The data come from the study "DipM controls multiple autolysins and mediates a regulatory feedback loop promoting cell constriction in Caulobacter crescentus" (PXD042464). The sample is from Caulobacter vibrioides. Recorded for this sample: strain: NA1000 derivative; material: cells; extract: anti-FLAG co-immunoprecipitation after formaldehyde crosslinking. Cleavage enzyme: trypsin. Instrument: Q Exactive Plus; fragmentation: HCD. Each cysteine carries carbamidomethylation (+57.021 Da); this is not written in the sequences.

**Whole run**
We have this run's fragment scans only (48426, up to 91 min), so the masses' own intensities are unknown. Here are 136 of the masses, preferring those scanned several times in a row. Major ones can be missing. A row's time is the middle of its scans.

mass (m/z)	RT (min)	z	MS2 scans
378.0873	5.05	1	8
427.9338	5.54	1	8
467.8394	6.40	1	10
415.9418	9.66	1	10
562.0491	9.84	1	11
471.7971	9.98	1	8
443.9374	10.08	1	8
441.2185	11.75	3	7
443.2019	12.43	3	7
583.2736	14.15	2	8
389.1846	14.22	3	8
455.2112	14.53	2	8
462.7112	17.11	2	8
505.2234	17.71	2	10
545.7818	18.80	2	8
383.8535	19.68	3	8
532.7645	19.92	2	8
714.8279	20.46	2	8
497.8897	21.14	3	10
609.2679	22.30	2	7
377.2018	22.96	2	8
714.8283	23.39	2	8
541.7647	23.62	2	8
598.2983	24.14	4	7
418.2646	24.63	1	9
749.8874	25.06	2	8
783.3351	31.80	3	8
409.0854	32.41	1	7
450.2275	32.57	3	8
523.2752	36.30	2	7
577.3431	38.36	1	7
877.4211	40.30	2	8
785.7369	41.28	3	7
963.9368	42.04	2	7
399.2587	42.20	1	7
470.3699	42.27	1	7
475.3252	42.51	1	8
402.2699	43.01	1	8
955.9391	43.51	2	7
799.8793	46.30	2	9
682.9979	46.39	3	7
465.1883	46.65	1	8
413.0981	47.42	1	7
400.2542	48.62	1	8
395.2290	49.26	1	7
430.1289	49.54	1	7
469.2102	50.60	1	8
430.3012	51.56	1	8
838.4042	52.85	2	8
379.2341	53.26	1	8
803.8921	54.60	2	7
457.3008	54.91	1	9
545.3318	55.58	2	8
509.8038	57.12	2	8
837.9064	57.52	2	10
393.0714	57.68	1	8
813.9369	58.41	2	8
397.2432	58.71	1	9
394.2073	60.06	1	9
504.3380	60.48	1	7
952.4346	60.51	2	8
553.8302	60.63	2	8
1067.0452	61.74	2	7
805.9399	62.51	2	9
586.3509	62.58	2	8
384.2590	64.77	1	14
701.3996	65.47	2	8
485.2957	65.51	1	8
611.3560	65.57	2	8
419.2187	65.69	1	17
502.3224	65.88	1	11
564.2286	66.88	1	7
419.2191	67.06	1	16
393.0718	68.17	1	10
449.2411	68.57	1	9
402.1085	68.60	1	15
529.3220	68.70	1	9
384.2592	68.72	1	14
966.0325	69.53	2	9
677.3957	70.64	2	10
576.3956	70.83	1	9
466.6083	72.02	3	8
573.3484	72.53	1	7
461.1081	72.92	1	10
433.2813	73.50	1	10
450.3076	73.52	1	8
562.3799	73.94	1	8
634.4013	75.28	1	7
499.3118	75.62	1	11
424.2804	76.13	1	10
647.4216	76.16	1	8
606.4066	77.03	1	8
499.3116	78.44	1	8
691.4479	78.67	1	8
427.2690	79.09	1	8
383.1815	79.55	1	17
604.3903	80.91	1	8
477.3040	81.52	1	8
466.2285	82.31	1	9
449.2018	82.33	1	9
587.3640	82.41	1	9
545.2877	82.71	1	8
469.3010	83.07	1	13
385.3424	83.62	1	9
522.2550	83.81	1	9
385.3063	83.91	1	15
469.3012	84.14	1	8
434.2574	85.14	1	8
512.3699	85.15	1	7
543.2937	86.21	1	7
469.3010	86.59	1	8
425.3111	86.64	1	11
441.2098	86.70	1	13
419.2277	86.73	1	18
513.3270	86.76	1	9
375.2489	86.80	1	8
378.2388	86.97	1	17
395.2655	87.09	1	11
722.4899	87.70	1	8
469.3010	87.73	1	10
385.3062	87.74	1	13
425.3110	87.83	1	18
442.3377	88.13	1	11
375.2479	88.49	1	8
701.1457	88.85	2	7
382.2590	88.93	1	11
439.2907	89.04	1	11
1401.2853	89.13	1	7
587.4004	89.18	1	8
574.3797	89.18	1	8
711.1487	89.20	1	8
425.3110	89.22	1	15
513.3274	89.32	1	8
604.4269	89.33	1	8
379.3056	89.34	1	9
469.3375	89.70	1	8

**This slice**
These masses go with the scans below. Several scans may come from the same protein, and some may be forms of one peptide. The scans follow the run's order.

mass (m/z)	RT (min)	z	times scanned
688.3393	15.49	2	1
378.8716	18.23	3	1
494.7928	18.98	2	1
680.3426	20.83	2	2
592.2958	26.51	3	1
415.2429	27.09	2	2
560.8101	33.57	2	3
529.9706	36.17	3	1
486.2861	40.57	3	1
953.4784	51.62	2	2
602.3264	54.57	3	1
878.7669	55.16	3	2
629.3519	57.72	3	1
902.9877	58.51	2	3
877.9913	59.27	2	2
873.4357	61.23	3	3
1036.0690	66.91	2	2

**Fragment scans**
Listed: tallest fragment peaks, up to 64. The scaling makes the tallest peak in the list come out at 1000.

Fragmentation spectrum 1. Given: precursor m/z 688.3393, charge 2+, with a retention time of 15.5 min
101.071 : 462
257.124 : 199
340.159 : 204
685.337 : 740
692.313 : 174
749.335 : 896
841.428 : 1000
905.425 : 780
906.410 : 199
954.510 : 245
Putative peptide: AGQTLGVGAGQM(ox)NR (0.90)
Protein: Bifunctional purine biosynthesis protein PurH (purH, Q9ABY4)
Fragment ions: y6 (692.31) | y7 (749.34) | y9 (905.43) | b3 (257.12) | y7-CH4SO (685.34) | y9-CH4SO (841.43) | y10-CH4SO (954.51) | b4-H2O (340.16) | a2 (101.07)

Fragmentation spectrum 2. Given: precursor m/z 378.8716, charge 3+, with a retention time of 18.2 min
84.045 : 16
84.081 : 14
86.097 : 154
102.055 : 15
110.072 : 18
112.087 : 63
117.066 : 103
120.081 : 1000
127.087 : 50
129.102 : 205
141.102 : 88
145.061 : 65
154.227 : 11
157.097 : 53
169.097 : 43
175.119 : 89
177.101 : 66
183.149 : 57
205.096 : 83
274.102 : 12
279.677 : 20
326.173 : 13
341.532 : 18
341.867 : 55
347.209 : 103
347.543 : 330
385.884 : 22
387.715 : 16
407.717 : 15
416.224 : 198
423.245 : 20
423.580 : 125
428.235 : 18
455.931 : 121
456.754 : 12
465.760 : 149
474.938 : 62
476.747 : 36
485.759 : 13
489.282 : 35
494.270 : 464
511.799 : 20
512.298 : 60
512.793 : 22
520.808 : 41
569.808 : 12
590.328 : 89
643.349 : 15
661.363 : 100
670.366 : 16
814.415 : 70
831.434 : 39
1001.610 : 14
Putative peptide: FGVGSEINRR (0.99)
Protein: Molybdopterin-guanine dinucleotide biosynthesis protein A (CCNA_02098, A0A0H3C9I1)
Fragment ions: y1 (175.12) | y4²⁺ (279.68) | y6²⁺ (387.72) | y7 (831.43) | y7²⁺ (416.22) | y8²⁺ (465.76) | y9²⁺ (494.27) | b2 (205.10) | y3-NH3 (428.24) | y5-NH3 (670.37) | y7-NH3 (814.42) | y7-NH3²⁺ (407.72) | y8-H2O²⁺ (456.75) | y9-NH3²⁺ (485.76) | a2 (177.10) | int GS-CO (117.07) | int GV-CO (129.10) | int GS (145.06) | int GV (157.10) | int GSE (274.10) | Imm-E-H2O (84.05) | Imm-L/I (86.10) | Imm-E (102.06) | Imm-R-NH3 (112.09) | Imm-F (120.08)

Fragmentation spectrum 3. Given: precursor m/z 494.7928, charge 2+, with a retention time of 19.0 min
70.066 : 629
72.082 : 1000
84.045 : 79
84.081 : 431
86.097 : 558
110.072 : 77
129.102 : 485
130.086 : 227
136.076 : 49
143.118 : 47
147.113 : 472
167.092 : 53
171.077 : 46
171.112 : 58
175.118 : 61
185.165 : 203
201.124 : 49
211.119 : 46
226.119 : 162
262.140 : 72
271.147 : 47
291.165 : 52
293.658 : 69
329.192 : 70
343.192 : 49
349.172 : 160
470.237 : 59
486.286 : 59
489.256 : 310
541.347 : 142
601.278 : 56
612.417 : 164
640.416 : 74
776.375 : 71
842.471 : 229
Putative peptide: RALLSVSDK (0.99)
Protein: Bifunctional purine biosynthesis protein PurH (purH, Q9ABY4)
Fragment ions: y1 (147.11) | y2 (262.14) | y3 (349.17) | b5 (541.35) | b6 (640.42) | b8 (842.47) | y1-H2O (129.10) | y1-NH3 (130.09) | b2-NH3 (211.12) | a6 (612.42) | precursor-NH3²⁺ (486.29) | int LS (201.12) | Imm-V (72.08) | Imm-K-NH3 (84.08) | Imm-L/I (86.10)

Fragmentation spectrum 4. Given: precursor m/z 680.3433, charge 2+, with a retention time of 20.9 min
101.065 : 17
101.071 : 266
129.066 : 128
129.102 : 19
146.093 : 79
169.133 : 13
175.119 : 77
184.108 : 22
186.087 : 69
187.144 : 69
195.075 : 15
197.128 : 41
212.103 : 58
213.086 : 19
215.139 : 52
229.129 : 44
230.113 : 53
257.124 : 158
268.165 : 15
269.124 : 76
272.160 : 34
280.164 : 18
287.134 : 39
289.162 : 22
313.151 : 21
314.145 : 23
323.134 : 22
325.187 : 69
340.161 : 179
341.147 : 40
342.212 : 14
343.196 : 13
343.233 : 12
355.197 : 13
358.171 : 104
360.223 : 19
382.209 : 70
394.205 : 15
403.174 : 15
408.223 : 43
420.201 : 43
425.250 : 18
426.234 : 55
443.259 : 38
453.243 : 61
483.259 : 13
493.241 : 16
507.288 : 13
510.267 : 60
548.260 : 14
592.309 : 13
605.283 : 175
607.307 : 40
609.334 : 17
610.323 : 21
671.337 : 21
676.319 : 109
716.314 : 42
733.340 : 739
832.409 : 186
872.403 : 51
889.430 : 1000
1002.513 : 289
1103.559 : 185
Relative to scan 1, this peptide measures about 15.99 Da lighter. The peaks in common include that scan's b3. Moved by the same mass: that scan's y6 to 676.32, y7 to 733.34, y9 to 889.43.
Putative peptide: AGQTLGVGAGQMNR (0.99)
Protein: Bifunctional purine biosynthesis protein PurH (purH, Q9ABY4)
Fragment ions: y1 (175.12) | y2 (289.16) | y3 (420.20) | y4 (548.26) | y5 (605.28) | y6 (676.32) | y7 (733.34) | y8 (832.41) | y9 (889.43) | y10 (1002.51) | y11 (1103.56) | b2 (129.07) | b3 (257.12) | b4 (358.17) | y3-NH3 (403.17) | y7-NH3 (716.31) | y9-NH3 (872.40) | y12-H2O²⁺ (607.31) | b4-H2O (340.16) | b4-NH3 (341.15) | b5-H2O (453.24) | b6-H2O (510.27) | b7-H2O (609.33) | b7-NH3 (610.32) | a2 (101.07) | a3 (229.13) | precursor-H2O²⁺ (671.34) | int GQ (186.09) | int TL-CO (187.14) | int TL-H2O (197.13) | int QT-H2O (212.10) | int TL (215.14) | int QT (230.11) | int GQT-H2O (269.12) | int TLG (272.16) | int GQT (287.13) | int GAGQ (314.15) | int QTL-H2O (325.19) | int QTL (343.20)

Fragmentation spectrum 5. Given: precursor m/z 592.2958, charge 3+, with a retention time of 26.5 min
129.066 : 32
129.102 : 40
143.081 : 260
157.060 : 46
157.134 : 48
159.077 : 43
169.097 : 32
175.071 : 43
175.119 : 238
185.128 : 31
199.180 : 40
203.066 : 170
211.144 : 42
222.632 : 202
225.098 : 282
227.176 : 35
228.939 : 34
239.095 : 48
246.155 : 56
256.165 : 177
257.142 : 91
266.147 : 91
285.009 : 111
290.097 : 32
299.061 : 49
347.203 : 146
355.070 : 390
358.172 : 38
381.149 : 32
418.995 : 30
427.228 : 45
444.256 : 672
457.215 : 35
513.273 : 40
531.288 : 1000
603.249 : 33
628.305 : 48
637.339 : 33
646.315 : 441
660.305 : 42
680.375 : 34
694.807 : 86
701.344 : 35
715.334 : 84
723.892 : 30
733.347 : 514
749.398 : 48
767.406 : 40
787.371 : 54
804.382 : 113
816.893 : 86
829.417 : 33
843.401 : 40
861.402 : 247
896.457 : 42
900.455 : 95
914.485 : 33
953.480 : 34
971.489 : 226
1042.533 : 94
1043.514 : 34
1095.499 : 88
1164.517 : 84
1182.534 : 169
Putative peptide: AALLSHSSFGASDSPTAR (0.99)
Protein: NADP-dependent malic enzyme (CCNA_02704, A0A0H3CCV7)
Fragment ions: y1 (175.12) | y2 (246.16) | y3 (347.20) | y4 (444.26) | y4²⁺ (222.63) | y5 (531.29) | y5²⁺ (266.15) | y6 (646.32) | y7 (733.35) | y8 (804.38) | y9 (861.40) | y11 (1095.50) | y12 (1182.53) | y13²⁺ (660.31) | y16²⁺ (816.89) | b2 (143.08) | b3 (256.17) | b7 (680.38) | b8 (767.41) | b9 (914.49) | b10 (971.49) | b11 (1042.53) | y4-NH3 (427.23) | y5-H2O (513.27) | y5-H2O²⁺ (257.14) | y6-H2O (628.31) | y7-H2O (715.33) | y7-H2O²⁺ (358.17) | y9-H2O (843.40) | y12-H2O (1164.52) | y14-H2O²⁺ (694.81) | b8-H2O (749.40) | b9-H2O (896.46) | b10-H2O (953.48) | int GA (129.07) | int SS-H2O (157.06) | int AL-CO (157.13) | int AS (159.08) | int SS (175.07) | int AL (185.13) | int LL-CO (199.18) | int SD (203.07) | int SH (225.10) | int LL (227.18) | int SDS (290.10)

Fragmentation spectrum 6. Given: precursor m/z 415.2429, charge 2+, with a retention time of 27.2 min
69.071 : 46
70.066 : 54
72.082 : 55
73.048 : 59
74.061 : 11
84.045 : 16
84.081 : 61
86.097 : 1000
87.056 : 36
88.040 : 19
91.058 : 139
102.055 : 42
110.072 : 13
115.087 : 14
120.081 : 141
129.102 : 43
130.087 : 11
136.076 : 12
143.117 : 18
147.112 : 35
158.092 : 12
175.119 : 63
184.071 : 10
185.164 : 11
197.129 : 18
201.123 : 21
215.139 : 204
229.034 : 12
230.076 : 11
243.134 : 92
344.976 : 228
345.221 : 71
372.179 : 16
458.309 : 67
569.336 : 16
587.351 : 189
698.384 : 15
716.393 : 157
Putative peptide: IEELGLR (0.99)
Protein: NADP-dependent malic enzyme (CCNA_02704, A0A0H3CCV7)
Fragment ions: y1 (175.12) | y3 (345.22) | y4 (458.31) | y5 (587.35) | y6 (716.39) | b2 (243.13) | b3 (372.18) | y1-NH3 (158.09) | y5-H2O (569.34) | y6-H2O (698.38) | a2 (215.14) | Imm-E-H2O (84.05) | Imm-L/I (86.10) | Imm-E (102.06)

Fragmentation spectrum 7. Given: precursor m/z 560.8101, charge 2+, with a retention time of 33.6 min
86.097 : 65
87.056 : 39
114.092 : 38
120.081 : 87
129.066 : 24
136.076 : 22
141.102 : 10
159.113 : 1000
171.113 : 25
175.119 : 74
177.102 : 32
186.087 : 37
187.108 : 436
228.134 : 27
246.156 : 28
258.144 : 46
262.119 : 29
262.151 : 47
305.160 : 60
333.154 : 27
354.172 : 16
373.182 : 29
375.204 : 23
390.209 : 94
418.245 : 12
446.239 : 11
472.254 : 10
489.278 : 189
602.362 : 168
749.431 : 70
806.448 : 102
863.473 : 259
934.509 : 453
Putative peptide: SVAGGFLVQSR (0.99)
Protein: Bifunctional purine biosynthesis protein PurH (purH, Q9ABY4)
Fragment ions: y1 (175.12) | y2 (262.15) | y3 (390.21) | y4 (489.28) | y5 (602.36) | y6 (749.43) | y7 (806.45) | y8 (863.47) | y9 (934.51) | b2 (187.11) | b3 (258.14) | y3-NH3 (373.18) | y4-NH3 (472.25) | a2 (159.11) | int AG (129.07) | int VA (171.11) | int AGG (186.09) | int VQ (228.13) | int GGF (262.12) | int AGGF (333.15) | int GGFL (375.20) | Imm-L/I (86.10) | Imm-F (120.08)

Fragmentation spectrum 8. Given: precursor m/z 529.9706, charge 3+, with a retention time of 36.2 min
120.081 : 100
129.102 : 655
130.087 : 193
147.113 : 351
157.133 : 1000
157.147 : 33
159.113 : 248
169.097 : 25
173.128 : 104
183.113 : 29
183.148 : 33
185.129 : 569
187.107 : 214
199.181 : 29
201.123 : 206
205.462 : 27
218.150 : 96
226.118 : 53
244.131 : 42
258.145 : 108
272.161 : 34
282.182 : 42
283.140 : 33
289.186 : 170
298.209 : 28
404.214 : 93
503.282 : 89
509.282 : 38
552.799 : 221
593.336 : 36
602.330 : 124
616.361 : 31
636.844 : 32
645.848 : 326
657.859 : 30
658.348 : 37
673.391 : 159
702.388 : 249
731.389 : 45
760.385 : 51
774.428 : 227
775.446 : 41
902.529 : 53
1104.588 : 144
Putative peptide: ALLSVSDKTGLVDAAK (0.99)
Protein: Bifunctional purine biosynthesis protein PurH (purH, Q9ABY4)
Fragment ions: y1 (147.11) | y2 (218.15) | y3 (289.19) | y4 (404.21) | y5 (503.28) | y6 (616.36) | y7 (673.39) | y8 (774.43) | y9 (902.53) | y10²⁺ (509.28) | y11 (1104.59) | y11²⁺ (552.80) | y12²⁺ (602.33) | y13²⁺ (645.85) | y14²⁺ (702.39) | b2 (185.13) | b3 (298.21) | y1-H2O (129.10) | y1-NH3 (130.09) | y2-NH3 (201.12) | y3-NH3 (272.16) | y13-H2O²⁺ (636.84) | a2 (157.13) | int SV-CO (159.11) | int SV-H2O (169.10) | int SV (187.11) | int DK (244.13)

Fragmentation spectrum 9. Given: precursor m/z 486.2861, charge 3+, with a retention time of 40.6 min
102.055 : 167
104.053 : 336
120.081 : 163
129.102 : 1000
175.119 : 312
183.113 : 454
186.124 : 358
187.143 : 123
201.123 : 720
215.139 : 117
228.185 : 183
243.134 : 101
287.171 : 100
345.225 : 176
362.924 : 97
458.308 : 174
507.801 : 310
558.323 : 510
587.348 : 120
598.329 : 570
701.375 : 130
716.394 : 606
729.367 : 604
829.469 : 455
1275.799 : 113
Compared with scan 6, the neutral mass is about 627.37 Da heavier. Recurring here: that scan's y1, y3, y4, y5 and y6.
Putative peptide: EVITGKIEELGLR (0.99)
Protein: NADP-dependent malic enzyme (CCNA_02704, A0A0H3CCV7)
Fragment ions: y1 (175.12) | y3 (345.23) | y4 (458.31) | y5 (587.35) | y6 (716.39) | y7 (829.47) | y9²⁺ (507.80) | y10²⁺ (558.32) | a1 (102.06) | a2 (201.12) | int GK (186.12) | int IT-CO (187.14) | int IT (215.14) | int IE (243.13) | int TGK (287.17)

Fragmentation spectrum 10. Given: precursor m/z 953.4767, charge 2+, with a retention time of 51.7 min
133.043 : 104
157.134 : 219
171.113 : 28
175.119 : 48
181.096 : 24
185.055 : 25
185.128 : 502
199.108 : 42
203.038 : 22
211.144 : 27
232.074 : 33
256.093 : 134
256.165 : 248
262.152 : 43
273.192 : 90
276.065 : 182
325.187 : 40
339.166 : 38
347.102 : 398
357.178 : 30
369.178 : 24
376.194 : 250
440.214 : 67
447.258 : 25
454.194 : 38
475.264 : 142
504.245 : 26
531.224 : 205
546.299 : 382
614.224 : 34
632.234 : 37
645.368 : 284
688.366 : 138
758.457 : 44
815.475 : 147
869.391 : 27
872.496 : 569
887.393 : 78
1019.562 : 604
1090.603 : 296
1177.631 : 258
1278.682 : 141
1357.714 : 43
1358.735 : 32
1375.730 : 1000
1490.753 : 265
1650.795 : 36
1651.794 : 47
Putative peptide: ALACDPTSAFGGIVAVNSR (0.99)
Protein: Bifunctional purine biosynthesis protein PurH (purH, Q9ABY4)
Fragment ions: y1 (175.12) | y2 (262.15) | y3 (376.19) | y4 (475.26) | y5 (546.30) | y6 (645.37) | y7 (758.46) | y8 (815.48) | y9 (872.50) | y10 (1019.56) | y11 (1090.60) | y12 (1177.63) | y13 (1278.68) | y14 (1375.73) | y14²⁺ (688.37) | y15 (1490.75) | y16 (1650.80) | b2 (185.13) | b3 (256.17) | b5 (531.22) | b9 (887.39) | y14-H2O (1357.71) | b9-H2O (869.39) | a2 (157.13) | int GI (171.11) | int PT-H2O (181.10) | int PT (199.11) | int AC (232.07) | int CD (276.07) | int ACD (347.10) | int PTSA (357.18) | int PTSAF (504.25) | Imm-C(cam) (133.04) | y16 iso1 (1651.79)

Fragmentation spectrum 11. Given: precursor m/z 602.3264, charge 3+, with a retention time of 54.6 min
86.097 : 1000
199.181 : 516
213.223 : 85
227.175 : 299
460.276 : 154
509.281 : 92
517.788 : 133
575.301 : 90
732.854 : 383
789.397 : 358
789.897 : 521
Putative peptide: ILLAEDDDSLRGFLAR selected as M+1 (0.90)
Protein: Two-component receiver protein CpdR (cpdR, A0A0H3C5J9)
Fragment ions: y8²⁺ (460.28) | y9²⁺ (517.79) | y10²⁺ (575.30) | y13²⁺ (732.85) | y14²⁺ (789.40) | b2 (227.18) | a2 (199.18) | Imm-L/I (86.10) | y14²⁺ iso1 (789.90)

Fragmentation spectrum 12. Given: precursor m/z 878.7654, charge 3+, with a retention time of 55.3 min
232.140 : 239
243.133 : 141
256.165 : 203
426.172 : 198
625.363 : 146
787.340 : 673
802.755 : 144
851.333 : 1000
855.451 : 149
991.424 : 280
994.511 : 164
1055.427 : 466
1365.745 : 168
Putative peptide: AAIAAAGVPVKDVSDLTGFPEM(ox)MDGR (0.30); or AAIAAAGVPVKDVSDLTGFPEMM(ox)DGR (0.25)
Protein: Bifunctional purine biosynthesis protein PurH (purH, Q9ABY4), if the peptide is right
Fragment ions, taking the likeliest candidate: y2 (232.14) | y7 (851.33) | y7²⁺ (426.17) | y9 (1055.43) | b3 (256.17) | b8 (625.36) | b15 (1365.75) | y7-CH4SO (787.34) | y9-CH4SO (991.42)

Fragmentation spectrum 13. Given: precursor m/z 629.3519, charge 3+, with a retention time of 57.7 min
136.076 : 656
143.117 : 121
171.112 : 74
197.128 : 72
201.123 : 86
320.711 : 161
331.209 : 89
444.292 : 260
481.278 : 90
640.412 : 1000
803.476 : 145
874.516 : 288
Putative peptide: AVQTVVDEGLAYPVLVGR (0.90)
Protein: NADP-dependent malic enzyme (CCNA_02704, A0A0H3CCV7)
Fragment ions: y3 (331.21) | y4 (444.29) | y6 (640.41) | y6²⁺ (320.71) | y7 (803.48) | y8 (874.52) | b2 (171.11) | b5-H2O (481.28) | a2 (143.12) | int PV (197.13) | int TV (201.12) | Imm-Y (136.08)

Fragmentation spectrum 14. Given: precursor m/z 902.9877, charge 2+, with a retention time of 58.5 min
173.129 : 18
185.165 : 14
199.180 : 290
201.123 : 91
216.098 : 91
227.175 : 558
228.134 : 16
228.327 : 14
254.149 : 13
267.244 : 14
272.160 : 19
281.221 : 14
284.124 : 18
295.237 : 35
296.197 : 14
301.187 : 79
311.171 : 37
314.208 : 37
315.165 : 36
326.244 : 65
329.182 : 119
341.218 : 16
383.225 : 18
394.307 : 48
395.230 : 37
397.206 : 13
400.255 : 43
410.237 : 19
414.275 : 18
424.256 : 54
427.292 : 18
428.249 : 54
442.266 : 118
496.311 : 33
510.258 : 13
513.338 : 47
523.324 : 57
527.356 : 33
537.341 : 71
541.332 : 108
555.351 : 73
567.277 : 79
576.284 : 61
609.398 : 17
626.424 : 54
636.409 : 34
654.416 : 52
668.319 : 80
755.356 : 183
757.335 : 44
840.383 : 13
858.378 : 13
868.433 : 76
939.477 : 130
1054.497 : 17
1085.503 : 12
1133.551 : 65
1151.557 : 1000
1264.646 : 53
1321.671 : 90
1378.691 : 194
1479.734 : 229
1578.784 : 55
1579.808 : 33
Putative peptide: LLVTGGLPDALSTGDTFK (0.99)
Protein: Bifunctional purine biosynthesis protein PurH (purH, Q9ABY4)
Fragment ions: y3 (395.23) | y4 (510.26) | y5 (567.28) | y6 (668.32) | y7 (755.36) | y8 (868.43) | y9 (939.48) | y10 (1054.50) | y11 (1151.56) | y11²⁺ (576.28) | y12 (1264.65) | y13 (1321.67) | y14 (1378.69) | y15 (1479.73) | y16 (1578.78) | b2 (227.18) | b3 (326.24) | b4 (427.29) | b6 (541.33) | b7 (654.42) | y11-H2O (1133.55) | b6-H2O (523.32) | b7-H2O (636.41) | a2 (199.18) | a6 (513.34) | a7 (626.42) | int VT-CO (173.13) | int VT (201.12) | int TGG (216.10) | int GGL (228.13) | int ALS-H2O (254.15) | int ALS (272.16) | int PDA (284.12) | int LVT-H2O (296.20) | int LVT (314.21) | int VTGG (315.17) | int TGGL (329.18) | int LPDA (397.21)

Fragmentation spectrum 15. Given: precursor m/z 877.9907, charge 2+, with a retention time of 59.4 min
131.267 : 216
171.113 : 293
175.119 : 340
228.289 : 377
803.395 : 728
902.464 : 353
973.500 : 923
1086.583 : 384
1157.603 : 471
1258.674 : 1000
Putative peptide: GIVNLTALAVNQAVSER (0.90)
Protein: NADP-dependent malic enzyme (CCNA_02704, A0A0H3CCV7)
Fragment ions: y1 (175.12) | y7 (803.40) | y8 (902.46) | y9 (973.50) | y10 (1086.58) | y12 (1258.67) | b2 (171.11)

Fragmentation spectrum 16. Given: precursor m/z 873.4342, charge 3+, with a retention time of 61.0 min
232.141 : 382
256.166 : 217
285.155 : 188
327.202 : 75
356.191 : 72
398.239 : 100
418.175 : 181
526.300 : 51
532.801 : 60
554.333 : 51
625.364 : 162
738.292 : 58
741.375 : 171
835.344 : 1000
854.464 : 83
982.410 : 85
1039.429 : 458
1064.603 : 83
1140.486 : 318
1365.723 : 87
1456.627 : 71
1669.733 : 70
Putative peptide: AAIAAAGVPVKDVSDLTGFPEMMDGR (0.99)
Protein: Bifunctional purine biosynthesis protein PurH (purH, Q9ABY4)
Fragment ions: y2 (232.14) | y6 (738.29) | y7 (835.34) | y7²⁺ (418.18) | y8 (982.41) | y9 (1039.43) | y10 (1140.49) | y15 (1669.73) | b3 (256.17) | b4 (327.20) | b5 (398.24) | b7 (526.30) | b8 (625.36) | b12 (1064.60) | b12²⁺ (532.80) | b15 (1365.72)

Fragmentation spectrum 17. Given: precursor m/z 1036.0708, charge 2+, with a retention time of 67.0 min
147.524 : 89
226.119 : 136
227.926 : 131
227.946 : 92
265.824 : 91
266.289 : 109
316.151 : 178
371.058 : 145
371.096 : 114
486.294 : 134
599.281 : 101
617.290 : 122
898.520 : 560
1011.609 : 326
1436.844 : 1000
Putative peptide: SLDFTAPQTVLPLTTPELK (0.90)
Protein: UPF0246 protein CCNA_03496 (CCNA_03496, B8H5B6)
Fragment ions: y4 (486.29) | y8 (898.52) | y9 (1011.61) | y13 (1436.84) | b3 (316.15) | b6-H2O (617.29) | int PQ (226.12)

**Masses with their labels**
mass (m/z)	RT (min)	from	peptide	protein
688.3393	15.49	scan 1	AGQTLGVGAGQM(ox)NR	purH
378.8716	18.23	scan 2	FGVGSEINRR	Molybdopterin-guanine dinucleotide biosynthesis protein A (A0A0H3C9I1)
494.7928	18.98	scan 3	RALLSVSDK	purH
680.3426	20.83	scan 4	AGQTLGVGAGQMNR	purH
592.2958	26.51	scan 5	AALLSHSSFGASDSPTAR	NADP-dependent malic enzyme (A0A0H3CCV7)
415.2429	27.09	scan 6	IEELGLR	NADP-dependent malic enzyme (A0A0H3CCV7)
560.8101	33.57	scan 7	SVAGGFLVQSR	purH
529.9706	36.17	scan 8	ALLSVSDKTGLVDAAK	purH
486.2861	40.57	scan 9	EVITGKIEELGLR	NADP-dependent malic enzyme (A0A0H3CCV7)
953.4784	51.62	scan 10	ALACDPTSAFGGIVAVNSR	purH
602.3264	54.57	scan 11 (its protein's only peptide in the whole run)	ILLAEDDDSLRGFLAR selected as M+1	cpdR (rests on one peptide)
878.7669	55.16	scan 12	AAIAAAGVPVKDVSDLTGFPEM(ox)MDGR (only a guess)	purH, if the peptide is right
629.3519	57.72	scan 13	AVQTVVDEGLAYPVLVGR	NADP-dependent malic enzyme (A0A0H3CCV7)
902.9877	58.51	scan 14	LLVTGGLPDALSTGDTFK	purH
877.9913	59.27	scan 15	GIVNLTALAVNQAVSER	NADP-dependent malic enzyme (A0A0H3CCV7)
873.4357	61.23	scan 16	AAIAAAGVPVKDVSDLTGFPEMMDGR	purH
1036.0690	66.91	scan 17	SLDFTAPQTVLPLTTPELK	CCNA_03496

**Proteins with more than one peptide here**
- Scans 1, 3, 4, 7, 8, 10, 14 and 16: 7 peptides of Bifunctional purine biosynthesis protein PurH (purH, Q9ABY4). These scans cover residues 18-34, 51-76, 307-325, 363-391 and 437-450 of its 529 residues. Scan 12 may belong here too.
- Scans 5, 6, 9, 13 and 15: 5 peptides of NADP-dependent malic enzyme (CCNA_02704, A0A0H3CCV7). These scans cover residues 457-474, 476-488, 627-644 and 739-755 of its 758 residues.